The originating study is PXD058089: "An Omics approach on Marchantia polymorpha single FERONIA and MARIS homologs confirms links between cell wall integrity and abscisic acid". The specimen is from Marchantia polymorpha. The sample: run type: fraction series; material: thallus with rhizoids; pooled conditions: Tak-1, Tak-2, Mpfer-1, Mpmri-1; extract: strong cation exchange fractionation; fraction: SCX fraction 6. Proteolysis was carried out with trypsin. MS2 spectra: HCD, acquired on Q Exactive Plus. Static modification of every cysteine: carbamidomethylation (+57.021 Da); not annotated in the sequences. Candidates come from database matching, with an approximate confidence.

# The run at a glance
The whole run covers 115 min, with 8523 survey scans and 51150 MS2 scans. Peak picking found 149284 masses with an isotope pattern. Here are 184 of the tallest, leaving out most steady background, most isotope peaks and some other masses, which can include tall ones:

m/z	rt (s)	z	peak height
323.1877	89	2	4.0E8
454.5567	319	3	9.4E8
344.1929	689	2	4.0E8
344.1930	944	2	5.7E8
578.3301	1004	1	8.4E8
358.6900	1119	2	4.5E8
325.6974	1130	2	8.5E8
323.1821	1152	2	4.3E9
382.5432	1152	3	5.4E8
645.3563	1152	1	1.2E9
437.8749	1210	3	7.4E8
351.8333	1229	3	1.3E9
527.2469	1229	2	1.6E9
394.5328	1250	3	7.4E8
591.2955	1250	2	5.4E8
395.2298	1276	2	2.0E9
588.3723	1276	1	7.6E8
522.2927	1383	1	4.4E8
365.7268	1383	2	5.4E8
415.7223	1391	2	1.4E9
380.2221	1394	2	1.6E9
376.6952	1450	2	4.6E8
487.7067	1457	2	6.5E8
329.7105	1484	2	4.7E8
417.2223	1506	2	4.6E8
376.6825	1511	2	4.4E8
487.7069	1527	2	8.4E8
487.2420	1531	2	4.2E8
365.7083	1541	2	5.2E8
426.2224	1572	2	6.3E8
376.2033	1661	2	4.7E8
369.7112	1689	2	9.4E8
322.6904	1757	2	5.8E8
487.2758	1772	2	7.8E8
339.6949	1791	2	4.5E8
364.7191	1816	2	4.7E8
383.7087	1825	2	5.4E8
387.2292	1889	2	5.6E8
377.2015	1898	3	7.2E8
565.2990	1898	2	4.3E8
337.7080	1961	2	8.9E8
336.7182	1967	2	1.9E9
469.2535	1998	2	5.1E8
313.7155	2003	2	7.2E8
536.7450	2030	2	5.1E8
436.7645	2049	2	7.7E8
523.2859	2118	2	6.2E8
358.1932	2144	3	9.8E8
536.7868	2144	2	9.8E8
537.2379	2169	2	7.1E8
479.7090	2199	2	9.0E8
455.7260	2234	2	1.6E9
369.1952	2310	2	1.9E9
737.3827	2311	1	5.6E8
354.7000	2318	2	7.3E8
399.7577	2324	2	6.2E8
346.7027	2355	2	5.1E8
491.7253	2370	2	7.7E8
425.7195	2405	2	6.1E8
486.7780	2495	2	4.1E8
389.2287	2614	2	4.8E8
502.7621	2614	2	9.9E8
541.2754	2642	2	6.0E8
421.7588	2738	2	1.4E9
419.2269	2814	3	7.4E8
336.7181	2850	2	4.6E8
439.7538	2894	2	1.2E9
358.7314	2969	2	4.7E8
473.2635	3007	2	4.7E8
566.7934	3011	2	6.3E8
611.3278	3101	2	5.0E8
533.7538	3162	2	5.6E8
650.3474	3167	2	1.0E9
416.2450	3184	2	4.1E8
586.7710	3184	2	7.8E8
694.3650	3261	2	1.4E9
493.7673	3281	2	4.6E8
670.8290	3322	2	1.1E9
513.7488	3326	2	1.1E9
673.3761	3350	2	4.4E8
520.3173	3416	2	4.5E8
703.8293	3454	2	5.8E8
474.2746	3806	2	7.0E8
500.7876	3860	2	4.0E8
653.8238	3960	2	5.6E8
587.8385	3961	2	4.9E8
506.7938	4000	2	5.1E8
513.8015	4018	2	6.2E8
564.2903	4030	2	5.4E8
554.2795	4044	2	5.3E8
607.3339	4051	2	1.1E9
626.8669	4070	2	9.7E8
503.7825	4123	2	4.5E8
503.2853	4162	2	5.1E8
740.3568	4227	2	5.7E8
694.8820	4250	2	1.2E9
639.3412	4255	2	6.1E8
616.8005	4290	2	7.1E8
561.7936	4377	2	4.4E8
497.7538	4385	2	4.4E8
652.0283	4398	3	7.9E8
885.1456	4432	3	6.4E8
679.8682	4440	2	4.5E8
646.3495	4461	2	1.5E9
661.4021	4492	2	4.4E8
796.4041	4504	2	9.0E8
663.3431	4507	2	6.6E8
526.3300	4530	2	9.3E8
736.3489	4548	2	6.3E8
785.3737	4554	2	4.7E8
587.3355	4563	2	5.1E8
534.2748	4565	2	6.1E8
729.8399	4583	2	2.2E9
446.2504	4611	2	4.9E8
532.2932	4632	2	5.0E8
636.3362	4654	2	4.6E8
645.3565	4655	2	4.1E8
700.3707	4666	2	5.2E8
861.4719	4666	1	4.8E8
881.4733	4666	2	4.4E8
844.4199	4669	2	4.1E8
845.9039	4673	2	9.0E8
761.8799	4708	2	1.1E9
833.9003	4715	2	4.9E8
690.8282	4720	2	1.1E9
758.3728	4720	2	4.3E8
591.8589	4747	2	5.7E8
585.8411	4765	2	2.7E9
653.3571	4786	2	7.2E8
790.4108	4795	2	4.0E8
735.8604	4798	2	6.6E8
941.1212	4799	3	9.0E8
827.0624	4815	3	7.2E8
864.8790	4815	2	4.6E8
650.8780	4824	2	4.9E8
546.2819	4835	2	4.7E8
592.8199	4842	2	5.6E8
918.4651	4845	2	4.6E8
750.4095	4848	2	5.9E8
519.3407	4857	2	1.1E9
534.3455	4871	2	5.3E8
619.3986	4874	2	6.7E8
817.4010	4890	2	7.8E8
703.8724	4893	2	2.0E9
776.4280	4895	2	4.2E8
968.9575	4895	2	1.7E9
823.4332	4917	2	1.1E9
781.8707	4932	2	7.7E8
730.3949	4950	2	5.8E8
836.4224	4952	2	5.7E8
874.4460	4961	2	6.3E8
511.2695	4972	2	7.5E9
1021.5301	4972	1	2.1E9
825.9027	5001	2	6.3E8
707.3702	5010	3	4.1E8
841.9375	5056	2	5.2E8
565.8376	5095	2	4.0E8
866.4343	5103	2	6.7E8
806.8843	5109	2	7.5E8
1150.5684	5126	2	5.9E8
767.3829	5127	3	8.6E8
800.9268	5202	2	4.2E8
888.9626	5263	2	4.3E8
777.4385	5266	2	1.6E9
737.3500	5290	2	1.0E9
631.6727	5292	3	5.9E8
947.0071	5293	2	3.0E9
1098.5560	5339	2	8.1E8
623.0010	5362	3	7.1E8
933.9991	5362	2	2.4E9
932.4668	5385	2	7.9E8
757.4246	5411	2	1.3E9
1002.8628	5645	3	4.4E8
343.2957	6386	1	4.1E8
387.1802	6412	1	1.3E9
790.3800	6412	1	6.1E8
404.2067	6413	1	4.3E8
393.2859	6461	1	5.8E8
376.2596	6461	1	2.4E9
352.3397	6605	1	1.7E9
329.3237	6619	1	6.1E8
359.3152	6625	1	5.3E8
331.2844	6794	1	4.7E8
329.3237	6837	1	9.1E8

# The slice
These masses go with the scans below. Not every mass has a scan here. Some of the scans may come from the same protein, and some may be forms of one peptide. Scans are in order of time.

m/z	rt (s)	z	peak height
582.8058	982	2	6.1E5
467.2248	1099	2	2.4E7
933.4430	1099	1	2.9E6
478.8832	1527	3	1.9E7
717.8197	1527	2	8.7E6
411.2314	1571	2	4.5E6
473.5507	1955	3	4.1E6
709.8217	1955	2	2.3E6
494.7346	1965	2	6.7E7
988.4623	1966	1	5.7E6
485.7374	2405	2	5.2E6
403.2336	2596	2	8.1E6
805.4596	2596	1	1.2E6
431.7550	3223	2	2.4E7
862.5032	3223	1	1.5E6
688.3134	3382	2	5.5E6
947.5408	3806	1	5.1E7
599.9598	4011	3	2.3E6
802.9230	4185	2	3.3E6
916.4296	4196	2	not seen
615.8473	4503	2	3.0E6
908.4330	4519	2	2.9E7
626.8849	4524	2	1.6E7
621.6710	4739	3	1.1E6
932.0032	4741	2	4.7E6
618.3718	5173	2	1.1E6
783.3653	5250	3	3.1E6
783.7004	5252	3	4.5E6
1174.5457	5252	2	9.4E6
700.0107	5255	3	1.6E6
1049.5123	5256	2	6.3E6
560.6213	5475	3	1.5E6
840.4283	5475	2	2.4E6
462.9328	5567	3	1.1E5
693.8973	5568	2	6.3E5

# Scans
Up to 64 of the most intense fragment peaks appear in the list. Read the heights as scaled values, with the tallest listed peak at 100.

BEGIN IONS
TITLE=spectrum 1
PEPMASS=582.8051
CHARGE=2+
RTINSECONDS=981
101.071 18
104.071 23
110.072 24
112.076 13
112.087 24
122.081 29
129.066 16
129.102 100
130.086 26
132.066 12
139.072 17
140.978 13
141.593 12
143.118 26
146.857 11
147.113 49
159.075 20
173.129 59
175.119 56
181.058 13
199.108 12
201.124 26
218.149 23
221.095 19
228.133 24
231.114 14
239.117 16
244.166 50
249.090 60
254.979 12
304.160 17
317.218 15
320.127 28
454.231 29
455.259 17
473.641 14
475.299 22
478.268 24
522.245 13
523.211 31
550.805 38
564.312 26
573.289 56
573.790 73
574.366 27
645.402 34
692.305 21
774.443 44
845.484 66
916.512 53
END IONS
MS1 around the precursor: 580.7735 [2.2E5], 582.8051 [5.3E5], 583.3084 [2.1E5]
Peptide call: M(+15.99)TAAEAVATKR
Match probability: 99%
Source protein: Lipoxygenase (AXG93_2507s1220, A0A176W5K5)
Labelled peaks: 112.087 -> immonium R-17 | 175.119 -> y1 | 221.095 -> a2 | 249.090 -> b2 | 320.127 -> b3 | 475.299 -> y4 | 550.805 -> prec-64(2+) | 574.366 -> y5 | 645.402 -> y6 | 774.443 -> y7 | 845.484 -> y8 | 916.512 -> y9

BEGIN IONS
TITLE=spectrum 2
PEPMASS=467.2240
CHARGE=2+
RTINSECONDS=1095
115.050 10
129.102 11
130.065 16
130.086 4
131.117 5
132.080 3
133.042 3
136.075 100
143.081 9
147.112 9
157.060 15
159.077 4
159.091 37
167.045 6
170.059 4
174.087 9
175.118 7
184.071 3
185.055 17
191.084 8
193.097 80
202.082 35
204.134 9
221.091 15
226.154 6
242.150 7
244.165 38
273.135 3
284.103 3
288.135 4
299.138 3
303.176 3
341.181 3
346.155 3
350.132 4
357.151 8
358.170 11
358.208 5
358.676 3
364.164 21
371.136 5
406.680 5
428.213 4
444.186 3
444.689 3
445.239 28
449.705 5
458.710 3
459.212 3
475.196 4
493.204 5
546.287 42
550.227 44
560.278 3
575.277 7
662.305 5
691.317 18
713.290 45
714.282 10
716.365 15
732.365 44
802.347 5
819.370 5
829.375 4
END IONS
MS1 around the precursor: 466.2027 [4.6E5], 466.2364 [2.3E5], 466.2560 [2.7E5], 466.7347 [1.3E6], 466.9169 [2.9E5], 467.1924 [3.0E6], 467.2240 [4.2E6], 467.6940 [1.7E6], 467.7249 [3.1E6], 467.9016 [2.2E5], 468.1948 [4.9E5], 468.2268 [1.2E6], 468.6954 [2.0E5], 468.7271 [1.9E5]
Peptide call: SNWTSNPK
Match probability: 99%
Source protein: Lipoxygenase (AXG93_2507s1220, A0A176W5K5)
Labelled peaks: 129.102 -> y1-18 | 130.086 -> y1-17 | 147.112 -> y1 | 159.091 -> immonium W | 174.087 -> a2 | 184.071 -> b2-18 | 185.055 -> b2-17 | 202.082 -> b2 | 226.154 -> y2-18 | 244.165 -> y2 | 341.181 -> y3-17 | 358.170 -> y6-17(2+) | 358.208 -> y3 | 371.136 -> b3-17 | 428.213 -> y4-17 | 445.239 -> y4 | 458.710 -> prec-17(2+) | 459.212 -> prec-17(2+) iso1 | 546.287 -> y5 | 732.365 -> y6 | 829.375 -> y7-17

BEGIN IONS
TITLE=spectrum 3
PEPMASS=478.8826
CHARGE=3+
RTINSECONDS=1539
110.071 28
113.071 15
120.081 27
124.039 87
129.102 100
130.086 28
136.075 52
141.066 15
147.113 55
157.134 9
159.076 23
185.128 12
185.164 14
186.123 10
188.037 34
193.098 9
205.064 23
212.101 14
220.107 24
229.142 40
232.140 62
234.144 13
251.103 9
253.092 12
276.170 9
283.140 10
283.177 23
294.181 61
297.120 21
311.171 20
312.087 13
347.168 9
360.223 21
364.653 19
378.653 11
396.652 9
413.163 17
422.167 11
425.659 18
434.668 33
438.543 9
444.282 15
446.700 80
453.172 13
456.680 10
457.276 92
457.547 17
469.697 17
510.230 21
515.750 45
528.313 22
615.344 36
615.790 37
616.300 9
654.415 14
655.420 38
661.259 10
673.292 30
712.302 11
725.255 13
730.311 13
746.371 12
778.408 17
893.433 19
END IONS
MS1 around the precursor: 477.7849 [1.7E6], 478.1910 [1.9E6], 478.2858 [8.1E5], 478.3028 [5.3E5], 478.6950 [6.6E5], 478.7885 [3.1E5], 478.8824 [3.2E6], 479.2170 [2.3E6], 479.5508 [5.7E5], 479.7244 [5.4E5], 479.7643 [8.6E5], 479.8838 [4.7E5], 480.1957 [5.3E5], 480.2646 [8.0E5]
Peptide call: GM(+15.99)AEHDYSAPGGVK
Match probability: 99%
Source protein: Lipoxygenase (AXG93_2507s1220, A0A176W5K5)
Labelled peaks: 110.071 -> immonium H | 129.102 -> y1-18 | 130.086 -> y1-17 | 136.075 -> immonium Y | 141.066 -> b2-64 | 147.113 -> y1 | 205.064 -> b2 | 212.101 -> b3-64 | 229.142 -> y5(2+) | 283.140 -> int(APGG) | 311.171 -> int(PGGV) | 360.223 -> y4 | 453.172 -> int(AEHD) | 457.276 -> y5 | 457.547 -> prec-64(3+) | 515.750 -> y10(2+) | 528.313 -> y6 | 615.344 -> y7 | 615.790 -> y12(2+) | 778.408 -> y8 | 893.433 -> y9

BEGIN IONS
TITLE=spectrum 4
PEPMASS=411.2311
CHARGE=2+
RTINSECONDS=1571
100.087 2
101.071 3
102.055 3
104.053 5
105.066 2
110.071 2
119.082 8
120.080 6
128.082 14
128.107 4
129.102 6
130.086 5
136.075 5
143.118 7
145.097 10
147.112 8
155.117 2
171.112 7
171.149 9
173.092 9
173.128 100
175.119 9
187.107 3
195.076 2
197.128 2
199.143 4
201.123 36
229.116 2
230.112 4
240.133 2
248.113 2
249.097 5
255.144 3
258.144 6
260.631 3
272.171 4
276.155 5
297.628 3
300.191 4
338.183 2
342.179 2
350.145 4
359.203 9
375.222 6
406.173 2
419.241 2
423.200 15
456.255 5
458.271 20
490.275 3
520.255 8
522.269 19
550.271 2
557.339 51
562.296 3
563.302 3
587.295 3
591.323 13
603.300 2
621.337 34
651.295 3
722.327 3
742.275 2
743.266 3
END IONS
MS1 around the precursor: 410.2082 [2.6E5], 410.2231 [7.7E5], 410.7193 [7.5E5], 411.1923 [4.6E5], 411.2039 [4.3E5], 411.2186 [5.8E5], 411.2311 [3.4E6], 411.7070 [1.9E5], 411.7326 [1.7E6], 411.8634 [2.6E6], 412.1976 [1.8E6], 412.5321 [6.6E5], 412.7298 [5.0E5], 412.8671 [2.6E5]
Peptide call: SIVVTM(+15.99)R
Match probability: 40%
Source protein: Uncharacterized protein (Mp_7g06490, A0AAF6BWS5), if the peptide is right
Labelled peaks: 104.053 -> immonium M | 171.149 -> int(VV-28) | 173.128 -> a2 | 175.119 -> y1 | 199.143 -> int(VV) | 201.123 -> b2 | 300.191 -> b3 | 359.203 -> y6-17(2+) | 406.173 -> y3-17 | 423.200 -> y3 | 458.271 -> y4-64 | 522.269 -> y4 | 557.339 -> y5-64 | 621.337 -> y5

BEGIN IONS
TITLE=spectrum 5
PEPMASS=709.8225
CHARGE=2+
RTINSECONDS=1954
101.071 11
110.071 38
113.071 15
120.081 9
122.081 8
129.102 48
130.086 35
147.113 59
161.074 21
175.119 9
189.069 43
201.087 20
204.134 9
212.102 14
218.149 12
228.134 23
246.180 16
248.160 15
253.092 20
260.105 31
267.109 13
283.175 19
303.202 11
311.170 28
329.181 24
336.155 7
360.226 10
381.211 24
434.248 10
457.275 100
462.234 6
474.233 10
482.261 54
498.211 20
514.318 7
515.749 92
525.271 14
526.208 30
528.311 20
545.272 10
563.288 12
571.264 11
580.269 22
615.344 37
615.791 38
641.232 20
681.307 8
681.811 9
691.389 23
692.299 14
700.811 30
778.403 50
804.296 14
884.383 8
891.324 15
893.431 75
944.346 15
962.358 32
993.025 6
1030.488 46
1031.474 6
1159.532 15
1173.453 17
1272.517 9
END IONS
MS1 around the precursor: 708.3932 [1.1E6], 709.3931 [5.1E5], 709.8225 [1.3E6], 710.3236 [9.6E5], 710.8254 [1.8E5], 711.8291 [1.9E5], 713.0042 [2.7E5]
Relative to scan 3, the neutral mass is about 16.00 Da lighter. Recurring here: that scan's y4, y5, y6, y7, y8, y9, y10(2+) and y12(2+). Moved by the same mass: scan 3's b2 to 189.069.
Peptide call: GMAEHDYSAPGGVK
Match probability: 99%
Source protein: Lipoxygenase (AXG93_2507s1220, A0A176W5K5)
Labelled peaks: 110.071 -> immonium H | 129.102 -> y1-18 | 130.086 -> y1-17 | 147.113 -> y1 | 161.074 -> a2 | 189.069 -> b2 | 201.087 -> int(AE) | 212.102 -> int(PGG) | 246.180 -> y2 | 253.092 -> int(HD) | 260.105 -> b3 | 267.109 -> int(EH) | 303.202 -> y3 | 311.170 -> int(PGGV) | 360.226 -> y4 | 457.275 -> y5 | 498.211 -> a5 | 515.749 -> y10(2+) | 526.208 -> b5 | 528.311 -> y6 | 571.264 -> y11-18(2+) | 580.269 -> y11(2+) | 615.344 -> y7 | 615.791 -> y12(2+) | 641.232 -> b6 | 681.307 -> y13(2+) | 681.811 -> y13(2+) iso1 | 700.811 -> prec-18(2+) | 778.403 -> y8 | 804.296 -> b7 | 891.324 -> b8 | 893.431 -> y9 | 944.346 -> b9-18 | 962.358 -> b9 | 1030.488 -> y10 | 1159.532 -> y11 | 1173.453 -> b12 | 1272.517 -> b13

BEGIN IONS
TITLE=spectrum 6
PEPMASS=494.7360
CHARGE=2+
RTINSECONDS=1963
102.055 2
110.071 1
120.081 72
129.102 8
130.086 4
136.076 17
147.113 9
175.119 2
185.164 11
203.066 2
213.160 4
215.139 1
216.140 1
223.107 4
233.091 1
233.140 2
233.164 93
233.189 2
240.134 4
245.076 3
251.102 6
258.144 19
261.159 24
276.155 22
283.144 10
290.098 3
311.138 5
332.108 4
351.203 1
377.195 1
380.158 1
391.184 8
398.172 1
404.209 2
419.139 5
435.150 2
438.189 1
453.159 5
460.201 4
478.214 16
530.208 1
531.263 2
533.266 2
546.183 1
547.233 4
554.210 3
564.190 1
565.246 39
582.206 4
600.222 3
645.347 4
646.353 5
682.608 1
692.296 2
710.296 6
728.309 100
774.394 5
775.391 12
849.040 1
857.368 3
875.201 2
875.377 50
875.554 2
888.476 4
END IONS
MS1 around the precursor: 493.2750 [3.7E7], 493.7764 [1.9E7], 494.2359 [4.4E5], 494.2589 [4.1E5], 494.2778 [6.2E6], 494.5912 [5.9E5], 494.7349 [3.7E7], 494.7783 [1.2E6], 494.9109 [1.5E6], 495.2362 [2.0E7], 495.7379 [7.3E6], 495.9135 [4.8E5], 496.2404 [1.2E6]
Peptide call: IFYSSDEK
Match probability: 99%
Source protein: Lipoxygenase (AXG93_2507s1220, A0A176W5K5)
Labelled peaks: 102.055 -> immonium E | 120.081 -> immonium F | 129.102 -> y1-18 | 130.086 -> y1-17 | 136.076 -> immonium Y | 147.113 -> y1 | 203.066 -> int(SD) | 223.107 -> int(YS-28) | 233.091 -> int(YS-18) | 233.164 -> a2 | 245.076 -> int(DE) | 251.102 -> int(YS) | 258.144 -> y2-18 | 261.159 -> b2 | 276.155 -> y2 | 283.144 -> int(FY-28) | 290.098 -> int(SSD) | 311.138 -> int(FY) | 332.108 -> int(SDE) | 380.158 -> int(FYS-18) | 391.184 -> y3 | 398.172 -> int(FYS) | 419.139 -> int(SSDE) | 438.189 -> y7(2+) | 453.159 -> int(YSSD) | 460.201 -> y4-18 | 478.214 -> y4 | 547.233 -> y5-18 | 565.246 -> y5 | 710.296 -> y6-18 | 728.309 -> y6 | 857.368 -> y7-18 | 875.377 -> y7

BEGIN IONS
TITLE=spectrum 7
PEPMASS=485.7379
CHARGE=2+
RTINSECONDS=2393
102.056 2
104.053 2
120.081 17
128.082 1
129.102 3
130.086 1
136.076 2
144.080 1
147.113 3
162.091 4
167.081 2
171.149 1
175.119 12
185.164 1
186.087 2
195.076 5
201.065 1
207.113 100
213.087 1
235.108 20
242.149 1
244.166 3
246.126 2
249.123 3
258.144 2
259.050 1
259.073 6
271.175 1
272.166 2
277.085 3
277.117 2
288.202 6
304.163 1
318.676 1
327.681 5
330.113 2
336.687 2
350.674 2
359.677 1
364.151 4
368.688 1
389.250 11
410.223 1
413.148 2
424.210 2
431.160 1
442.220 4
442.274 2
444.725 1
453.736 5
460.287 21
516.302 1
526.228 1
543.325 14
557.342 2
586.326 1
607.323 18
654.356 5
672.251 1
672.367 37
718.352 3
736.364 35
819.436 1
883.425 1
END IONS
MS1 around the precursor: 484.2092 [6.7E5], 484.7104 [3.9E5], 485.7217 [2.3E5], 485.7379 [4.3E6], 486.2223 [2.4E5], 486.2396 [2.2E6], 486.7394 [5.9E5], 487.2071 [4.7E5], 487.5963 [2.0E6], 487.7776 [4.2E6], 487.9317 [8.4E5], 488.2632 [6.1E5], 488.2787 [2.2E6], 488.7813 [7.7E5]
Peptide call: SFEM(+15.99)ATLR
Match probability: 99%
Source protein: Lipoxygenase (AXG93_2507s1220, A0A176W5K5)
Labelled peaks: 102.056 -> immonium E | 104.053 -> immonium M | 120.081 -> immonium F | 175.119 -> y1 | 207.113 -> a2 | 235.108 -> b2 | 249.123 -> int(FE-28) | 259.073 -> int(EM(+15.99)-18) | 271.175 -> y2-17 | 272.166 -> y5-64(2+) | 277.085 -> int(EM(+15.99)) | 277.117 -> int(FE) | 288.202 -> y2 | 304.163 -> y5(2+) | 336.687 -> y6-64(2+) | 359.677 -> y6-18(2+) | 364.151 -> b3 | 368.688 -> y6(2+) | 389.250 -> y3 | 410.223 -> y7-64(2+) | 442.220 -> y7(2+) | 442.274 -> y4-18 | 453.736 -> prec-64(2+) | 460.287 -> y4 | 543.325 -> y5-64 | 607.323 -> y5 | 672.367 -> y6-64 | 718.352 -> y6-18 | 736.364 -> y6 | 819.436 -> y7-64 | 883.425 -> y7

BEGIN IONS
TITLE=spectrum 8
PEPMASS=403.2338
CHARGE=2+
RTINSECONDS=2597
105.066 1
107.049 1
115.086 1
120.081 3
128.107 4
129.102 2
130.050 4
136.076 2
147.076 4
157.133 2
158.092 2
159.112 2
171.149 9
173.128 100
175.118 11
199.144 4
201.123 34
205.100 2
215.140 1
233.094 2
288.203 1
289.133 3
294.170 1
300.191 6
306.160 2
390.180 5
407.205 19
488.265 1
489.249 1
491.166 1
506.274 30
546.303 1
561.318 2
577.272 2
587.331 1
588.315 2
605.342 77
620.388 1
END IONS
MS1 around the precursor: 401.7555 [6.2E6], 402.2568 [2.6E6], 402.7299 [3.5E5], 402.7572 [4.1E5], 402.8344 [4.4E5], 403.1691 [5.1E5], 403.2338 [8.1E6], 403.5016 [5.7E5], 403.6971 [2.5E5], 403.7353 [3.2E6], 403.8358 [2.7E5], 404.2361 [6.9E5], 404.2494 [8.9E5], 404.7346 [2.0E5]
Peptide call: SIVVTMR
Match probability: 90%
Source protein: Uncharacterized protein (Mp_7g06490, A0AAF6BWS5)
Labelled peaks: 158.092 -> y1-17 | 171.149 -> int(VV-28) | 173.128 -> a2 | 175.118 -> y1 | 199.144 -> int(VV) | 201.123 -> b2 | 205.100 -> int(TM-28) | 233.094 -> int(TM) | 289.133 -> y2-17 | 294.170 -> y5-18(2+) | 300.191 -> b3 | 306.160 -> y2 | 390.180 -> y3-17 | 407.205 -> y3 | 488.265 -> y4-18 | 489.249 -> y4-17 | 506.274 -> y4 | 587.331 -> y5-18 | 588.315 -> y5-17 | 605.342 -> y5

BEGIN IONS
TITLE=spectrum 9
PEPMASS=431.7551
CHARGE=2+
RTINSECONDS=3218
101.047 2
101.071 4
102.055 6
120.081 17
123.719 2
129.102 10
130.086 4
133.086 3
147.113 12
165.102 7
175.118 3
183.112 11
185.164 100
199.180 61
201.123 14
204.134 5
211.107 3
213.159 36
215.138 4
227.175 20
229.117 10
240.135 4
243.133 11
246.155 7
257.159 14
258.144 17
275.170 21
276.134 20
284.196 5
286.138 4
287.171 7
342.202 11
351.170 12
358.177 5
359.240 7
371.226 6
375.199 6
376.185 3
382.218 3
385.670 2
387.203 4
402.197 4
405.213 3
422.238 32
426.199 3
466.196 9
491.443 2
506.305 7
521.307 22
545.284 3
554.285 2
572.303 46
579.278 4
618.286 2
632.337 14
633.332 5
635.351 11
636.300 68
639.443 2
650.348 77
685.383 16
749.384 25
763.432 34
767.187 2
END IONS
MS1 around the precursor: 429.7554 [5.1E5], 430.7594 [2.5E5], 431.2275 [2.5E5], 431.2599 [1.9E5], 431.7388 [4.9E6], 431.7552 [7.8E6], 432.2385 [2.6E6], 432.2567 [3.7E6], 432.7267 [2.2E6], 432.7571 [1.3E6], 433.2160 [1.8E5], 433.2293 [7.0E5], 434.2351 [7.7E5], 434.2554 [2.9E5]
Peptide call: VLEVFQK
Match probability: 99%
Source protein: Lipoxygenase (AXG93_2507s1220, A0A176W5K5)
Labelled peaks: 101.071 -> immonium Q | 102.055 -> immonium E | 120.081 -> immonium F | 129.102 -> y1-18 | 130.086 -> y1-17 | 147.113 -> y1 | 185.164 -> a2 | 201.123 -> int(EV-28) | 211.107 -> int(EV-18) | 213.159 -> b2 | 215.138 -> int(LE-28) | 229.117 -> int(EV) | 243.133 -> int(LE) | 257.159 -> y2-18 | 258.144 -> y2-17 | 275.170 -> y2 | 276.134 -> int(FQ) | 342.202 -> b3 | 358.177 -> int(EVF-18) | 375.199 -> int(VFQ) | 376.185 -> int(EVF) | 382.218 -> y6(2+) | 405.213 -> y3-17 | 422.238 -> y3 | 521.307 -> y4 | 632.337 -> y5-18 | 650.348 -> y5 | 763.432 -> y6
Probably co-isolated: ILGLDM(+15.99)GK, 2+, precursor 431.74. Ions: 204.134 -> y2 | 227.175 -> b2 | 284.196 -> b3 | 351.170 -> y3 | 466.196 -> y4 | 579.278 -> y5 | 636.300 -> y6 | 749.384 -> y7

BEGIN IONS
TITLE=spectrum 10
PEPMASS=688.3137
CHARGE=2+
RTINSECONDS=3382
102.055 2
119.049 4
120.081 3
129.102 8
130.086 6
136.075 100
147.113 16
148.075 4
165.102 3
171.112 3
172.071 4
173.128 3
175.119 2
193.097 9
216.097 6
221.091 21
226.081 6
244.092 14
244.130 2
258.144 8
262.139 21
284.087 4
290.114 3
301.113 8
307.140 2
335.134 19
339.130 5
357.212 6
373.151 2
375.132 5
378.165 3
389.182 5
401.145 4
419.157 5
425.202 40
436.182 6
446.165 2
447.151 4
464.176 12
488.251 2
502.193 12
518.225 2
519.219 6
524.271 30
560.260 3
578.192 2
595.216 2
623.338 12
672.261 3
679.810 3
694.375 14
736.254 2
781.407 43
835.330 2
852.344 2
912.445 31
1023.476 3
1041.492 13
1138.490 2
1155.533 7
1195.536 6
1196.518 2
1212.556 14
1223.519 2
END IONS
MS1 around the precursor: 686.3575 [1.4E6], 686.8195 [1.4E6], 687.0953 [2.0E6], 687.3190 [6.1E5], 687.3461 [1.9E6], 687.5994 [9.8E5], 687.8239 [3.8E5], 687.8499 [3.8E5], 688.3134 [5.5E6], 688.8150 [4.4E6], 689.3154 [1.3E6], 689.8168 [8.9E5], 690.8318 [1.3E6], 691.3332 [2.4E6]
Peptide call: YGNEMSAVVYDK
Match probability: 99%
Source protein: Lipoxygenase (AXG93_2507s1220, A0A176W5K5)
Labelled peaks: 102.055 -> immonium E | 129.102 -> y1-18 | 130.086 -> y1-17 | 136.075 -> immonium Y | 147.113 -> y1 | 171.112 -> int(AV) | 172.071 -> int(GN) | 193.097 -> a2 | 216.097 -> int(NE-28) | 221.091 -> b2 | 226.081 -> int(NE-18) | 244.092 -> int(NE) | 244.130 -> y2-18 | 258.144 -> int(SAV) | 262.139 -> y2 | 290.114 -> int(MSA) | 301.113 -> int(GNE) | 307.140 -> a3 | 335.134 -> b3 | 357.212 -> int(SAVV) | 375.132 -> int(NEM) | 378.165 -> int(VYD) | 389.182 -> int(MSAV) | 419.157 -> int(EMSA) | 425.202 -> y3 | 436.182 -> a4 | 446.165 -> b4-18 | 447.151 -> b4-17 | 464.176 -> b4 | 524.271 -> y4 | 578.192 -> b5-17 | 595.216 -> b5 | 623.338 -> y5 | 694.375 -> y6 | 736.254 -> b7-17 | 781.407 -> y7 | 835.330 -> b8-17 | 912.445 -> y8 | 1023.476 -> y9-18 | 1041.492 -> y9 | 1155.533 -> y10 | 1195.536 -> y11-17 | 1212.556 -> y11

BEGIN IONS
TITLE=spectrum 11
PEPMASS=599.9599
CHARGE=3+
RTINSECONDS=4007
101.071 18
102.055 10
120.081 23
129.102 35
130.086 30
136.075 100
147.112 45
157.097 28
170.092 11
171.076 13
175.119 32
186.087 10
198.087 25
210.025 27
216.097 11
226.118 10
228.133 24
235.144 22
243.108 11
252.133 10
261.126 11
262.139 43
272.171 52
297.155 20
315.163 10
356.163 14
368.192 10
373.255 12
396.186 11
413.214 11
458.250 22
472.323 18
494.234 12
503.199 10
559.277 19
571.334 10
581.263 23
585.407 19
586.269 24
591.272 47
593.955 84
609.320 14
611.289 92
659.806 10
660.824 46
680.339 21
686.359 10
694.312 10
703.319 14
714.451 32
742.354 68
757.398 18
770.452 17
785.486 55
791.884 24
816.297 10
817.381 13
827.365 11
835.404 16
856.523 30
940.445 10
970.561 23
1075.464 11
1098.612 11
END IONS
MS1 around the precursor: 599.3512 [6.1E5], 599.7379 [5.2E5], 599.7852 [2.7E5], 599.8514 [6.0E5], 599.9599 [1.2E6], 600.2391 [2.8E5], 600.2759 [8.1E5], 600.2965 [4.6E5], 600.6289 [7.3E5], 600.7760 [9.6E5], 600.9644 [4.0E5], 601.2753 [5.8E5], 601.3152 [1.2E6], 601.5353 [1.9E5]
Peptide call: QSVYVPRDEDFSIDK
Match probability: 99%
Source protein: Lipoxygenase (AXG93_2507s1220, A0A176W5K5)
Labelled peaks: 101.071 -> a1 | 102.055 -> immonium E | 120.081 -> immonium F | 129.102 -> y1-18 | 130.086 -> y1-17 | 136.075 -> immonium Y | 147.112 -> y1 | 198.087 -> b2-18 | 216.097 -> b2 | 262.139 -> y2 | 297.155 -> b3-18 | 315.163 -> b3 | 586.269 -> b10-18(2+) | 593.955 -> prec-18(3+) | 609.320 -> y5 | 611.289 -> y10(2+) | 659.806 -> b11-18(2+) | 660.824 -> y11(2+) | 703.319 -> b12-18(2+) | 742.354 -> y12(2+) | 791.884 -> y13(2+) | 817.381 -> b14-18(2+) | 835.404 -> y14(2+)

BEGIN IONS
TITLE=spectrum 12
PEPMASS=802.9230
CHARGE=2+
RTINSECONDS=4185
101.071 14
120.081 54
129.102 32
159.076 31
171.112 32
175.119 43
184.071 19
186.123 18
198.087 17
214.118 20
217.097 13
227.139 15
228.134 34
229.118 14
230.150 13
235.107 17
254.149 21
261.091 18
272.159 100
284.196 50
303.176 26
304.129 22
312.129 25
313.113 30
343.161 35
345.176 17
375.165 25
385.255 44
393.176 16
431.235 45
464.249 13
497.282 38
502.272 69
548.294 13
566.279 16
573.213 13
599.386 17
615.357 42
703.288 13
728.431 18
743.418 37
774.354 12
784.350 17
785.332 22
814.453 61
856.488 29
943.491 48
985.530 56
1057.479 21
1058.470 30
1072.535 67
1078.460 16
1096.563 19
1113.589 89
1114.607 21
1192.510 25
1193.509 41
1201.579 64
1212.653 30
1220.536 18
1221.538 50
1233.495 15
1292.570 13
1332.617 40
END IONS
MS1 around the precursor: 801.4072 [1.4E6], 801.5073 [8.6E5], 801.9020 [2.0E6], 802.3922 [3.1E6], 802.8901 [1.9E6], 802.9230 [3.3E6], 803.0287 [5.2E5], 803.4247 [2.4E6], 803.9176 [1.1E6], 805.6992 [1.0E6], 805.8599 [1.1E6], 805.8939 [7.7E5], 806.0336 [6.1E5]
Peptide call: FSSAVQEQETILPR
Match probability: 90%
Source protein: MATH domain-containing protein (AXG93_2891s1390, A0A176WML8)
Labelled peaks: 101.071 -> immonium Q | 120.081 -> immonium F | 175.119 -> y1 | 217.097 -> b2-18 | 235.107 -> b2 | 304.129 -> b3-18 | 345.176 -> int(SSAV) | 375.165 -> b4-18 | 385.255 -> y3 | 393.176 -> b4 | 548.294 -> y9-18(2+) | 599.386 -> y5 | 728.431 -> y6 | 856.488 -> y7 | 985.530 -> y8 | 1096.563 -> y9-17 | 1113.589 -> y9 | 1212.653 -> y10

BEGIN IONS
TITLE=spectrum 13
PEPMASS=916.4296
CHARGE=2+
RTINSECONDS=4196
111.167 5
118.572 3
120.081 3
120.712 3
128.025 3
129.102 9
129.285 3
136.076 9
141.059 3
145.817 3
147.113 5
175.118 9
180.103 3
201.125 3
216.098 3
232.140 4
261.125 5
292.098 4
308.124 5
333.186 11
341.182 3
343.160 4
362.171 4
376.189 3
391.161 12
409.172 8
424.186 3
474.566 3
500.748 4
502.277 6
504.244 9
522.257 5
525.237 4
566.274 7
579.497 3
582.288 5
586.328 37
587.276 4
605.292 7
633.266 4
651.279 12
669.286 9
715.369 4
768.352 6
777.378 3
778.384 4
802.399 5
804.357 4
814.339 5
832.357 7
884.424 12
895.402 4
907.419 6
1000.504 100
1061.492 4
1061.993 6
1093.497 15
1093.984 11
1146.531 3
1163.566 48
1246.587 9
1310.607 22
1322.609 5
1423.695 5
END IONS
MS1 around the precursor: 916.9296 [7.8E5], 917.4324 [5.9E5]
Peptide call: SGYTLM(+15.99)YPTSEPGVTGR
Match probability: 99%
Source protein: Lipoxygenase (AXG93_2507s1220, A0A176W5K5)
Labelled peaks: 136.076 -> immonium Y | 175.118 -> y1 | 201.125 -> int(VT) | 232.140 -> y2 | 261.125 -> int(LM(+15.99)) | 308.124 -> b3 | 333.186 -> y3 | 362.171 -> int(YPT) | 391.161 -> b4-18 | 409.172 -> b4 | 424.186 -> int(LM(+15.99)Y) | 500.748 -> y10(2+) | 504.244 -> b5-18 | 522.257 -> b5 | 525.237 -> int(YTLM(+15.99)) | 582.288 -> y11(2+) | 586.328 -> y6 | 605.292 -> b6-64 | 651.279 -> b6-18 | 669.286 -> b6 | 715.369 -> y7 | 768.352 -> b7-64 | 802.399 -> y8 | 804.357 -> a7 | 814.339 -> b7-18 | 832.357 -> b7 | 884.424 -> prec-64(2+) | 907.419 -> prec-18(2+) | 1000.504 -> y10 | 1146.531 -> y11-17 | 1163.566 -> y11 | 1310.607 -> y12 | 1423.695 -> y13

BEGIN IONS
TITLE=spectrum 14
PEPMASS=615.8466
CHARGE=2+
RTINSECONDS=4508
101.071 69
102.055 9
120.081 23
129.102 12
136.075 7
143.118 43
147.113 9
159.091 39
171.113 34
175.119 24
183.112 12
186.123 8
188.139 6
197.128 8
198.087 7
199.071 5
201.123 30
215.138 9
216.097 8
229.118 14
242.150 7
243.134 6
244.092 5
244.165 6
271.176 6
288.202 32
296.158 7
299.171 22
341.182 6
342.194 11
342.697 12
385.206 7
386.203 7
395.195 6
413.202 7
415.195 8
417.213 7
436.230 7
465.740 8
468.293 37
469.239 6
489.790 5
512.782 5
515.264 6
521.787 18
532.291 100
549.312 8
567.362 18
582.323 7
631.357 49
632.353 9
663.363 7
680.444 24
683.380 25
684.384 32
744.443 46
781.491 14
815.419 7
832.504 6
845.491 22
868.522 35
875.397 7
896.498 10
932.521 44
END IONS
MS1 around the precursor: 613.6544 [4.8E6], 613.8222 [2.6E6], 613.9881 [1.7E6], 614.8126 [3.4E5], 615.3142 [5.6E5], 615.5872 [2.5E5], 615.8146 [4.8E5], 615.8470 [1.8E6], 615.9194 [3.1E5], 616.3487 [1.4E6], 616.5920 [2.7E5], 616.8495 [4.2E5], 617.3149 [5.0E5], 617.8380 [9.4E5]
Peptide call: GLQSTLVPM(+15.99)LR
Match probability: 99%
Source protein: Lipoxygenase (AXG93_2507s1220, A0A176W5K5)
Labelled peaks: 101.071 -> immonium Q | 143.118 -> a2 | 171.113 -> b2 | 175.119 -> y1 | 197.128 -> int(VP) | 198.087 -> int(QS-18) | 215.138 -> int(TL) | 216.097 -> int(QS) | 242.150 -> int(LQ) | 271.176 -> a3 | 288.202 -> y2 | 299.171 -> b3 | 386.203 -> b4 | 468.293 -> y4-64 | 469.239 -> b5-18 | 515.264 -> y4-17 | 521.787 -> y9-18(2+) | 532.291 -> y4 | 567.362 -> y5-64 | 582.323 -> b6-18 | 631.357 -> y5 | 680.444 -> y6-64 | 744.443 -> y6 | 781.491 -> y7-64 | 845.491 -> y7 | 868.522 -> y8-64 | 932.521 -> y8

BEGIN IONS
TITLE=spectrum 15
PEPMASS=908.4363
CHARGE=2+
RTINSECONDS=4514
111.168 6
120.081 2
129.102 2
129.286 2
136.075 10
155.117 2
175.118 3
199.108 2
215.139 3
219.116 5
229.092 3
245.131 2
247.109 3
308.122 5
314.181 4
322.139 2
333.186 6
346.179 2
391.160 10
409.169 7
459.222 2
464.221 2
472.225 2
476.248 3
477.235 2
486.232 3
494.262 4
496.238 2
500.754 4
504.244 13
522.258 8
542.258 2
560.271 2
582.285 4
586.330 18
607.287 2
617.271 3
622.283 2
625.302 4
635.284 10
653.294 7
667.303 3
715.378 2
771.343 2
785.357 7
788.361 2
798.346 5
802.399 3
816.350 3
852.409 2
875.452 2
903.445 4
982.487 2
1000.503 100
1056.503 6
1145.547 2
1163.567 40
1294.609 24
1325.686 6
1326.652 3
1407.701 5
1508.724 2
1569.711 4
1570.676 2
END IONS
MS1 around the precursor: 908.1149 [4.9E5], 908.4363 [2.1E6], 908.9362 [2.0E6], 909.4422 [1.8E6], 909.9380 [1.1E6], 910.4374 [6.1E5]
Against scan 13, this peptide measures about 15.99 Da lighter. Shared peaks include scan 13's y3, y6, y7, y8, y10, y10(2+), y11 and y11(2+). Moved by the same mass: that scan's b6 to 653.294, y12 to 1294.609, y13 to 1407.701.
Peptide call: SGYTLMYPTSEPGVTGR
Match probability: 99%
Source protein: Lipoxygenase (AXG93_2507s1220, A0A176W5K5)
Labelled peaks: 136.075 -> immonium Y | 175.118 -> y1 | 199.108 -> int(PT) | 215.139 -> int(TL) | 245.131 -> int(LM) | 308.122 -> b3 | 322.139 -> int(GYT) | 333.186 -> y3 | 346.179 -> int(TLM) | 391.160 -> b4-18 | 409.169 -> b4 | 494.262 -> a5 | 500.754 -> y10(2+) | 504.244 -> b5-18 | 522.258 -> b5 | 582.285 -> y11(2+) | 586.330 -> y6 | 625.302 -> a6 | 635.284 -> b6-18 | 653.294 -> b6 | 715.378 -> y7 | 788.361 -> a7 | 798.346 -> b7-18 | 802.399 -> y8 | 816.350 -> b7 | 903.445 -> y9 | 982.487 -> y10-18 | 1000.503 -> y10 | 1145.547 -> y11-18 | 1163.567 -> y11 | 1294.609 -> y12 | 1407.701 -> y13 | 1508.724 -> y14

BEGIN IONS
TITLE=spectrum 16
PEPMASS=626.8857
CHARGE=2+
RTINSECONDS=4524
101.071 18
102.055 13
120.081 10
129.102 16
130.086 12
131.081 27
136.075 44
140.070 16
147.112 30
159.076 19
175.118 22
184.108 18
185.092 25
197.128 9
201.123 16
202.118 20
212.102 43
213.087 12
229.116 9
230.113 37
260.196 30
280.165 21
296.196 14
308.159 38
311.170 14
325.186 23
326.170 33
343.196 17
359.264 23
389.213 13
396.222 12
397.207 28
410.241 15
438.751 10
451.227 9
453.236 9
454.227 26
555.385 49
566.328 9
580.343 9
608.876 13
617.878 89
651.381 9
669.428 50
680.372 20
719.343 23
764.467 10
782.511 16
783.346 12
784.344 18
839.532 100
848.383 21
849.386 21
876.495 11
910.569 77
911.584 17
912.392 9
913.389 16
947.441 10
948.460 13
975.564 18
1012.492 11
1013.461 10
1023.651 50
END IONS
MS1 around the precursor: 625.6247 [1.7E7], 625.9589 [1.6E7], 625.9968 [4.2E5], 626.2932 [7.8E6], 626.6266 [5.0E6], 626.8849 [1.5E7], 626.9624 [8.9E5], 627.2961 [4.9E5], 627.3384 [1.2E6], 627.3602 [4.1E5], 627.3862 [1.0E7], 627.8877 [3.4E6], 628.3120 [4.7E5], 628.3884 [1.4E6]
Peptide call: QTLAGINPVVIK
Match probability: 99%
Source protein: Lipoxygenase (AXG93_2507s1220, A0A176W5K5)
Labelled peaks: 101.071 -> a1 | 129.102 -> y1-18 | 130.086 -> y1-17 | 147.112 -> y1 | 197.128 -> int(PV) | 202.118 -> a2 | 212.102 -> b2-18 | 213.087 -> b2-17 | 230.113 -> b2 | 260.196 -> y2 | 296.196 -> int(PVV) | 311.170 -> int(NPV) | 325.186 -> b3-18 | 326.170 -> b3-17 | 343.196 -> b3 | 359.264 -> y3 | 396.222 -> b4-18 | 397.207 -> b4-17 | 410.241 -> int(NPVV) | 454.227 -> b5-17 | 555.385 -> y5 | 566.328 -> b6-18 | 617.878 -> prec-18(2+) | 669.428 -> y6 | 680.372 -> b7-18 | 782.511 -> y7 | 839.532 -> y8 | 876.495 -> b9-18 | 910.569 -> y9 | 975.564 -> b10-18 | 1023.651 -> y10

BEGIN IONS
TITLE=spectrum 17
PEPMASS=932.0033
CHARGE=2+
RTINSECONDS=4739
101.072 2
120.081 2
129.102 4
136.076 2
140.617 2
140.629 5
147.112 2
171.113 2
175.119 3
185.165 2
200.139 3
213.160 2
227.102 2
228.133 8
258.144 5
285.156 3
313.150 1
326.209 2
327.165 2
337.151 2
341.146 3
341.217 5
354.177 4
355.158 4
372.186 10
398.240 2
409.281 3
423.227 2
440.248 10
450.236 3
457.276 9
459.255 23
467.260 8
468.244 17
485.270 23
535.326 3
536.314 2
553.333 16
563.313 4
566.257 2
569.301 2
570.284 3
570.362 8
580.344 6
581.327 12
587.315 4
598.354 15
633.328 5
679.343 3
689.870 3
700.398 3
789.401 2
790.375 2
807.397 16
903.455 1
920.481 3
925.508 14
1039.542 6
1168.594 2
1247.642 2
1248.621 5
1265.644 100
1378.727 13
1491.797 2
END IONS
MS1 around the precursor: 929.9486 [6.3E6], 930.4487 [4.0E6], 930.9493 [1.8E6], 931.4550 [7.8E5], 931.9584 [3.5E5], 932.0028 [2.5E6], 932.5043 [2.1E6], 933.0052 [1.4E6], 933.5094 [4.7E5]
Peptide call: SGLNLLPENPQLQPSQK
Match probability: 99%
Source protein: Lipoxygenase (AXG93_2507s1220, A0A176W5K5)
Labelled peaks: 101.072 -> immonium Q | 129.102 -> y1-18 | 147.112 -> y1 | 171.113 -> int(GL) | 200.139 -> int(LN-28) | 227.102 -> int(PE) | 228.133 -> int(LN) | 258.144 -> b3 | 285.156 -> int(GLN) | 313.150 -> int(QPS) | 341.146 -> int(PEN) | 341.217 -> int(LNL) | 354.177 -> b4-18 | 355.158 -> b4-17 | 372.186 -> b4 | 398.240 -> int(GLNL) | 457.276 -> a5 | 459.255 -> y4 | 467.260 -> b5-18 | 468.244 -> b5-17 | 485.270 -> b5 | 566.257 -> int(PENPQ) | 569.301 -> y5-18 | 570.284 -> y5-17 | 570.362 -> a6 | 580.344 -> b6-18 | 581.327 -> b6-17 | 587.315 -> y5 | 598.354 -> b6 | 633.328 -> y11(2+) | 679.343 -> int(PENPQL) | 689.870 -> y12(2+) | 700.398 -> y6 | 920.481 -> b9-18 | 925.508 -> y8 | 1039.542 -> y9 | 1168.594 -> y10 | 1247.642 -> y11-18 | 1248.621 -> y11-17 | 1265.644 -> y11 | 1378.727 -> y12

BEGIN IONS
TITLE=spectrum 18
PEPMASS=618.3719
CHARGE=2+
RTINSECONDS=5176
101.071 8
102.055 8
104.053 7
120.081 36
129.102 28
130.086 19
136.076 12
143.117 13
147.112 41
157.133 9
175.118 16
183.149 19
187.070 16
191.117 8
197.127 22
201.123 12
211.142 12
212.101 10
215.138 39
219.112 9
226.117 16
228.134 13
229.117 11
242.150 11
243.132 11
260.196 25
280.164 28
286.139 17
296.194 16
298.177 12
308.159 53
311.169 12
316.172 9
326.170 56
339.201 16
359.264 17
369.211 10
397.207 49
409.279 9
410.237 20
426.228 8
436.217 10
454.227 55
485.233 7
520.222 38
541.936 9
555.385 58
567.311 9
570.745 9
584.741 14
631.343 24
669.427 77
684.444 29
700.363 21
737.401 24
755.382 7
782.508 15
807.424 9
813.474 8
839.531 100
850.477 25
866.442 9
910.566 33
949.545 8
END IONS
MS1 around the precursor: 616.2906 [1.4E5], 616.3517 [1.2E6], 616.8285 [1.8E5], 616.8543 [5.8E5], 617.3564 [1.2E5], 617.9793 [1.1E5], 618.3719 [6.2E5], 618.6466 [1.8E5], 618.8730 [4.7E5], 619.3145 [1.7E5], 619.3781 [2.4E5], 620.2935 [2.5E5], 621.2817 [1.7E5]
Relative to scan 16, this peptide measures about 17.03 Da lighter. The peaks in common include scan 16's y1, y2, y3, y5, y6, y7, y8 and y9. Shifted by that mass: that scan's b3 to 326.170.
Peptide call: (-17.03)-QTLAGINPVVIK
Match probability: 99%
Source protein: Lipoxygenase (AXG93_2507s1220, A0A176W5K5)
Labelled peaks: 101.071 -> immonium Q | 129.102 -> y1-18 | 130.086 -> y1-17 | 147.112 -> y1 | 197.127 -> int(PV) | 212.101 -> int(NP) | 215.138 -> int(TL) | 228.134 -> int(IN) | 242.150 -> int(LAG) | 260.196 -> y2 | 296.194 -> int(PVV) | 298.177 -> a3 | 308.159 -> b3-18 | 311.169 -> int(NPV) | 326.170 -> b3 | 359.264 -> y3 | 369.211 -> a4 | 397.207 -> b4 | 409.279 -> int(PVVI) | 410.237 -> int(NPVV) | 436.217 -> b5-18 | 454.227 -> b5 | 555.385 -> y5 | 567.311 -> b6 | 669.427 -> y6 | 782.508 -> y7 | 839.531 -> y8 | 910.566 -> y9

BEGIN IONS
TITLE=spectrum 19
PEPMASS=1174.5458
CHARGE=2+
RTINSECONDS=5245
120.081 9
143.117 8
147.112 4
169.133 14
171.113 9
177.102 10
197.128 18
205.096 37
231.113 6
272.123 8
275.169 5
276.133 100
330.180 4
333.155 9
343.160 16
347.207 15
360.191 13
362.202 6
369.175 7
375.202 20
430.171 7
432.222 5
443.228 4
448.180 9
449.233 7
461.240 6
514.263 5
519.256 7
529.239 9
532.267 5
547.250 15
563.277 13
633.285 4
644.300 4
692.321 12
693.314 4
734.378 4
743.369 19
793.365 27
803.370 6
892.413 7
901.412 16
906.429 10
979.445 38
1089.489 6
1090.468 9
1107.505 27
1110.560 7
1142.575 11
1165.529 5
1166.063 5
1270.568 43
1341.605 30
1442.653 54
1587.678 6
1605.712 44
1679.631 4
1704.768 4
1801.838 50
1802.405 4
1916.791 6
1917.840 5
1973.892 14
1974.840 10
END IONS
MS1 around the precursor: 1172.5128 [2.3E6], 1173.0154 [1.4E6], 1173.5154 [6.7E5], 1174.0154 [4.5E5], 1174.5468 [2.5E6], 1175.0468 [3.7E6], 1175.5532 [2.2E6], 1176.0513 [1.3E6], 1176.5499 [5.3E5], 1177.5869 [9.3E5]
Peptide call: GFAVGDPVYTAYQWTENSSGAK
Match probability: 99%
Source protein: Uncharacterized protein (Mp_7g06490, A0AAF6BWS5)
Labelled peaks: 120.081 -> immonium F | 143.117 -> int(AV-28) | 147.112 -> y1 | 169.133 -> int(PV-28) | 171.113 -> int(AV) | 177.102 -> a2 | 197.128 -> int(PV) | 205.096 -> b2 | 272.123 -> int(VGD) | 275.169 -> y3 | 276.133 -> b3 | 343.160 -> int(AVGD) | 347.207 -> a4 | 360.191 -> int(PVY) | 362.202 -> y4 | 369.175 -> int(VGDP) | 375.202 -> b4 | 432.222 -> b5 | 449.233 -> y5 | 461.240 -> int(PVYT) | 519.256 -> a6 | 529.239 -> b6-18 | 547.250 -> b6 | 563.277 -> y6 | 644.300 -> b7 | 692.321 -> y7 | 743.369 -> b8 | 793.365 -> y8 | 803.370 -> y14(2+) | 892.413 -> y16-18(2+) | 901.412 -> y16(2+) | 906.429 -> b9 | 979.445 -> y9 | 1089.489 -> y10-18 | 1090.468 -> y10-17 | 1107.505 -> y10 | 1165.529 -> prec-18(2+) | 1270.568 -> y11 | 1341.605 -> y12 | 1442.653 -> y13 | 1605.712 -> y14 | 1704.768 -> y15 | 1801.838 -> y16 | 1973.892 -> y18

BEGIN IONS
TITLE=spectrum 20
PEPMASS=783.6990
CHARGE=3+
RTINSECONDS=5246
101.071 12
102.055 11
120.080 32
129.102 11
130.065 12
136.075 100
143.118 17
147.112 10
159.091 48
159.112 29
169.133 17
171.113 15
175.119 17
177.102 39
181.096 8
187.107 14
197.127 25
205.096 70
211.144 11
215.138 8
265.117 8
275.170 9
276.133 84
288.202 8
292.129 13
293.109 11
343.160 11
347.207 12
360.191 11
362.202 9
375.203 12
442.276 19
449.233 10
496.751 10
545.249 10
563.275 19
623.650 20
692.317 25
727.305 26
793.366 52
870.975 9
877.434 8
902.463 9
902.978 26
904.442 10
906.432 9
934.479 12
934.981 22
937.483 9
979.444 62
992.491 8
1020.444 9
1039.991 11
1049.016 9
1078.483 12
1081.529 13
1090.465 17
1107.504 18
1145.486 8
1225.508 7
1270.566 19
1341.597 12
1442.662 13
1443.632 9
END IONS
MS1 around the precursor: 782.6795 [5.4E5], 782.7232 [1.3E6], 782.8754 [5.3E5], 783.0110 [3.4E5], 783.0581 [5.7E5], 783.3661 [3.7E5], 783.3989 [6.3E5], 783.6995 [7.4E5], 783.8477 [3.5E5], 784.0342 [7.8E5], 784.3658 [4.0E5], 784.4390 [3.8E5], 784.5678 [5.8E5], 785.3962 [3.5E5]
Peptide call: GFAVGDPVYTAYQWTENSSGAK isolated at M+1
Match probability: 99%
Source protein: Uncharacterized protein (Mp_7g06490, A0AAF6BWS5)
Labelled peaks: 101.071 -> immonium Q | 102.055 -> immonium E | 120.080 -> immonium F | 129.102 -> y1-18 | 136.075 -> immonium Y | 143.118 -> int(AV-28) | 147.112 -> y1 | 159.091 -> immonium W | 169.133 -> int(PV-28) | 171.113 -> int(AV) | 177.102 -> a2 | 197.127 -> int(PV) | 205.096 -> b2 | 265.117 -> int(YT) | 275.170 -> y3 | 276.133 -> b3 | 292.129 -> int(YQ) | 343.160 -> int(AVGD) | 347.207 -> a4 | 360.191 -> int(PVY) | 362.202 -> y4 | 375.203 -> b4 | 449.233 -> y5 | 545.249 -> y10-18(2+) | 563.275 -> y6 | 692.317 -> y7 | 793.366 -> y8 | 906.432 -> b9 | 979.444 -> y9 | 1107.504 -> y10 | 1270.566 -> y11 | 1341.597 -> y12 | 1442.662 -> y13

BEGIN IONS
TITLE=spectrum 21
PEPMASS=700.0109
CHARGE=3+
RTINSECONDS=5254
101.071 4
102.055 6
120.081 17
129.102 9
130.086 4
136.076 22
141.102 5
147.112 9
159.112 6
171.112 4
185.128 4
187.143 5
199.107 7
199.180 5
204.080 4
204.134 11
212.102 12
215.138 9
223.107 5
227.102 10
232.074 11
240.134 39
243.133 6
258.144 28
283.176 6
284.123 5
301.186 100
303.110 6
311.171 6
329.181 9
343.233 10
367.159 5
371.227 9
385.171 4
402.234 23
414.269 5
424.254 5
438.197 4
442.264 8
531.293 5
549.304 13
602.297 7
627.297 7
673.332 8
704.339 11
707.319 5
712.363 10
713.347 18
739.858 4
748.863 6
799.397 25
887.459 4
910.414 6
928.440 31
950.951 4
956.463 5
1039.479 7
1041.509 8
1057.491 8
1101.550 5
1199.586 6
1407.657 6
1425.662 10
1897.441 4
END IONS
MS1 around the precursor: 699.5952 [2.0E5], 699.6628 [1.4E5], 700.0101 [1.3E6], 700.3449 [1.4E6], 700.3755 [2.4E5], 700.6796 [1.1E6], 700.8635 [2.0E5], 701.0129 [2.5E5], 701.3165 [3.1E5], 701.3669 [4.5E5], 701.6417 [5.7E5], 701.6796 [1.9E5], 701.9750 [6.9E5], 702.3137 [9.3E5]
Peptide call: GSLIACAPEGTIESYFTPGK
Match probability: 99%
Source protein: Lipoxygenase (AXG93_2507s1220, A0A176W5K5)
Labelled peaks: 102.055 -> immonium E | 120.081 -> immonium F | 129.102 -> y1-18 | 130.086 -> y1-17 | 136.076 -> immonium Y | 147.112 -> y1 | 171.112 -> int(TP-28) | 185.128 -> int(IA) | 187.143 -> int(TI-28) | 199.107 -> int(TP) | 204.080 -> int(AC-28) | 204.134 -> y2 | 215.138 -> int(TI) | 227.102 -> int(PE) | 232.074 -> int(AC) | 240.134 -> b3-18 | 243.133 -> int(IE) | 258.144 -> b3 | 283.176 -> y3-18 | 284.123 -> int(PEG) | 301.186 -> y3 | 303.110 -> int(ACA) | 343.233 -> a4 | 371.227 -> b4 | 385.171 -> int(PEGT) | 402.234 -> y4 | 414.269 -> a5 | 424.254 -> b5-18 | 442.264 -> b5 | 531.293 -> y5-18 | 549.304 -> y5 | 602.297 -> b6 | 627.297 -> int(PEGTIE) | 673.332 -> b7 | 704.339 -> y13-18(2+) | 712.363 -> y6 | 713.347 -> y13(2+) | 739.858 -> y14-18(2+) | 748.863 -> y14(2+) | 799.397 -> y7 | 928.440 -> y8 | 1039.479 -> b11-18 | 1057.491 -> b11 | 1199.586 -> y11

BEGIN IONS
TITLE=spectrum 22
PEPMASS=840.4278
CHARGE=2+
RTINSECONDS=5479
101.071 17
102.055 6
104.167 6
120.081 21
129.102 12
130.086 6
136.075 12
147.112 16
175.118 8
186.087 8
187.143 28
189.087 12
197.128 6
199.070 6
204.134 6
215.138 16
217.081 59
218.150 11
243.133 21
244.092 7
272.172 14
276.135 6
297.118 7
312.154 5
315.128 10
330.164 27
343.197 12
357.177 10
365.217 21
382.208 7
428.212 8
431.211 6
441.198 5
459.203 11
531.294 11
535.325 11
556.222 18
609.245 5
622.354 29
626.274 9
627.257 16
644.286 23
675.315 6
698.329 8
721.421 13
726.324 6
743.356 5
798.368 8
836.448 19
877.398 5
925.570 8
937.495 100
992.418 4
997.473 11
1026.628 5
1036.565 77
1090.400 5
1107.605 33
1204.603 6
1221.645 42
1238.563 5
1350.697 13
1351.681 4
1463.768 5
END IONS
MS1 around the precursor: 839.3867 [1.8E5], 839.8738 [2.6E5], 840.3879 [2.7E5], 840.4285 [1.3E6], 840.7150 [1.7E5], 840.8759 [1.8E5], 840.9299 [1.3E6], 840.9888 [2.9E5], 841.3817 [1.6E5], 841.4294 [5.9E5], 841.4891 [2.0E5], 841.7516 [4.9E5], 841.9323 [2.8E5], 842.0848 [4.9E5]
Peptide call: SELENAVTDVSGLFAK
Match probability: 99%
Source protein: Kinesin motor domain-containing protein (AXG93_4413s1040, A0A176W369)
Labelled peaks: 102.055 -> immonium E | 120.081 -> immonium F | 129.102 -> y1-18 | 130.086 -> y1-17 | 147.112 -> y1 | 186.087 -> int(NA) | 189.087 -> a2 | 199.070 -> b2-18 | 215.138 -> int(EL-28) | 217.081 -> b2 | 218.150 -> y2 | 243.133 -> int(EL) | 244.092 -> int(EN) | 297.118 -> int(ENA-18) | 312.154 -> b3-18 | 315.128 -> int(ENA) | 330.164 -> b3 | 357.177 -> int(LEN) | 365.217 -> y3 | 428.212 -> int(LENA) | 431.211 -> a4 | 441.198 -> b4-18 | 459.203 -> b4 | 535.325 -> y5 | 556.222 -> b5-17 | 622.354 -> y6 | 626.274 -> b6-18 | 627.257 -> b6-17 | 644.286 -> b6 | 721.421 -> y7 | 726.324 -> b7-17 | 743.356 -> b7 | 836.448 -> y8 | 937.495 -> y9 | 1036.565 -> y10 | 1107.605 -> y11 | 1221.645 -> y12 | 1350.697 -> y13 | 1463.768 -> y14

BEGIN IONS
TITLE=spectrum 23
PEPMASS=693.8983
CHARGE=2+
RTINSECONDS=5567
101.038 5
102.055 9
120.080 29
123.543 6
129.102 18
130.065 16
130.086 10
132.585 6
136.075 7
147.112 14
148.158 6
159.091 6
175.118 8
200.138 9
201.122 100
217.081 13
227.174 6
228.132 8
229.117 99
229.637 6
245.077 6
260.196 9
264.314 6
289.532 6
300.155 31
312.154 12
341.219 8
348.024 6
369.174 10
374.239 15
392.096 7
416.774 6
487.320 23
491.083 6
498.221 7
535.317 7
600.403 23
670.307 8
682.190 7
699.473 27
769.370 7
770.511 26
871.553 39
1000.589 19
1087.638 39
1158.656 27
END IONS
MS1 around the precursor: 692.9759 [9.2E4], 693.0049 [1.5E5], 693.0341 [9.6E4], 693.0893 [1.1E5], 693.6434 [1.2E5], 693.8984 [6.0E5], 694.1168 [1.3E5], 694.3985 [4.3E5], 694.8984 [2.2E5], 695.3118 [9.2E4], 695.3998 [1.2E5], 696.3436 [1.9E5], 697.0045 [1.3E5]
Peptide call: DLASETAVLLNIK
Match probability: 99%
Source protein: Protein kinase domain-containing protein (Mp_7g17790, A0AAF6C0V9)
Labelled peaks: 102.055 -> immonium E | 129.102 -> y1-18 | 130.086 -> y1-17 | 147.112 -> y1 | 200.138 -> int(LN-28) | 201.122 -> a2 | 217.081 -> int(SE) | 227.174 -> int(LL) | 228.132 -> int(LN) | 229.117 -> b2 | 260.196 -> y2 | 300.155 -> b3 | 341.219 -> int(LLN) | 369.174 -> b4-18 | 374.239 -> y3 | 487.320 -> y4 | 498.221 -> b5-18 | 535.317 -> y10-18(2+) | 600.403 -> y5 | 670.307 -> b7-18 | 699.473 -> y6 | 769.370 -> b8-18 | 770.511 -> y7 | 871.553 -> y8 | 1000.589 -> y9 | 1087.638 -> y10 | 1158.656 -> y11

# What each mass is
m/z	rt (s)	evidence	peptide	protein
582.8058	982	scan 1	M(+15.99)TAAEAVATKR	Lipoxygenase (A0A176W5K5)
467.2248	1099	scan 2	SNWTSNPK	Lipoxygenase (A0A176W5K5)
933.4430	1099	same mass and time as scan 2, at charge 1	SNWTSNPK	Lipoxygenase (A0A176W5K5)
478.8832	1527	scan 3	GM(+15.99)AEHDYSAPGGVK	Lipoxygenase (A0A176W5K5)
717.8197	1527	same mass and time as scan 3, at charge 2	GM(+15.99)AEHDYSAPGGVK	Lipoxygenase (A0A176W5K5)
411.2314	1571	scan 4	SIVVTM(+15.99)R (only a guess)	Uncharacterized protein (A0AAF6BWS5), if the peptide is right
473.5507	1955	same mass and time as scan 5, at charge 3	GMAEHDYSAPGGVK	Lipoxygenase (A0A176W5K5)
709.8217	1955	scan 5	GMAEHDYSAPGGVK	Lipoxygenase (A0A176W5K5)
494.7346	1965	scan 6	IFYSSDEK	Lipoxygenase (A0A176W5K5)
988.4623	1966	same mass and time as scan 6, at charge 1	IFYSSDEK	Lipoxygenase (A0A176W5K5)
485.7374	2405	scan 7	SFEM(+15.99)ATLR	Lipoxygenase (A0A176W5K5)
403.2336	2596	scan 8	SIVVTMR	Uncharacterized protein (A0AAF6BWS5)
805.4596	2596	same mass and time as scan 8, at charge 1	SIVVTMR	Uncharacterized protein (A0AAF6BWS5)
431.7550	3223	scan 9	VLEVFQK	Lipoxygenase (A0A176W5K5)
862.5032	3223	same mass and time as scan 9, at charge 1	VLEVFQK	Lipoxygenase (A0A176W5K5)
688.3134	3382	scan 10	YGNEMSAVVYDK	Lipoxygenase (A0A176W5K5)
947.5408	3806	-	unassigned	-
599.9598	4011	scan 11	QSVYVPRDEDFSIDK	Lipoxygenase (A0A176W5K5)
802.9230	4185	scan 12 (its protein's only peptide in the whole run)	FSSAVQEQETILPR	MATH domain-containing protein (A0A176WML8) (rests on one peptide)
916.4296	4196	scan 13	SGYTLM(+15.99)YPTSEPGVTGR	Lipoxygenase (A0A176W5K5)
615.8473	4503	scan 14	GLQSTLVPM(+15.99)LR	Lipoxygenase (A0A176W5K5)
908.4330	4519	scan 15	SGYTLMYPTSEPGVTGR	Lipoxygenase (A0A176W5K5)
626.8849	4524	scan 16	QTLAGINPVVIK	Lipoxygenase (A0A176W5K5)
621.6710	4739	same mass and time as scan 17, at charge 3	SGLNLLPENPQLQPSQK	Lipoxygenase (A0A176W5K5)
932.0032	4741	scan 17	SGLNLLPENPQLQPSQK	Lipoxygenase (A0A176W5K5)
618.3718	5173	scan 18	(-17.03)-QTLAGINPVVIK	Lipoxygenase (A0A176W5K5)
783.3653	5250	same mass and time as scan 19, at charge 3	GFAVGDPVYTAYQWTENSSGAK	Uncharacterized protein (A0AAF6BWS5)
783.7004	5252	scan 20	GFAVGDPVYTAYQWTENSSGAK isolated at M+1	Uncharacterized protein (A0AAF6BWS5)
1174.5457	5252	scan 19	GFAVGDPVYTAYQWTENSSGAK	Uncharacterized protein (A0AAF6BWS5)
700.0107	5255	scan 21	GSLIACAPEGTIESYFTPGK	Lipoxygenase (A0A176W5K5)
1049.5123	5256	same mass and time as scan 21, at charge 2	GSLIACAPEGTIESYFTPGK	Lipoxygenase (A0A176W5K5)
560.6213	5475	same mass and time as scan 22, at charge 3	SELENAVTDVSGLFAK	Kinesin motor domain-containing protein (A0A176W369)
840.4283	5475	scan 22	SELENAVTDVSGLFAK	Kinesin motor domain-containing protein (A0A176W369)
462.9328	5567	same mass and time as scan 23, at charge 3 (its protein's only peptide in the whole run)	DLASETAVLLNIK	Protein kinase domain-containing protein (A0AAF6C0V9) (rests on one peptide)
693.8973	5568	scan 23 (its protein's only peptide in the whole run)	DLASETAVLLNIK	Protein kinase domain-containing protein (A0AAF6C0V9) (rests on one peptide)

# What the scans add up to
- Scans 1, 2, 3, 5, 6, 7, 9, 10, 11, 13, 14, 15, 16, 17, 18 and 21: 13 peptides of Lipoxygenase (AXG93_2507s1220, A0A176W5K5). These scans cover residues 269-276, 348-362, 373-383, 405-421, 473-484, 522-532, 684-715, 732-745, 774-781, 915-929 and 961-977 of its 985 residues.
- Scans 8, 19 and 20: 2 peptides of Uncharacterized protein (Mp_7g06490, A0AAF6BWS5). These scans cover residues 26-47 and 89-95 of its 235 residues. Scan 4 may belong here too.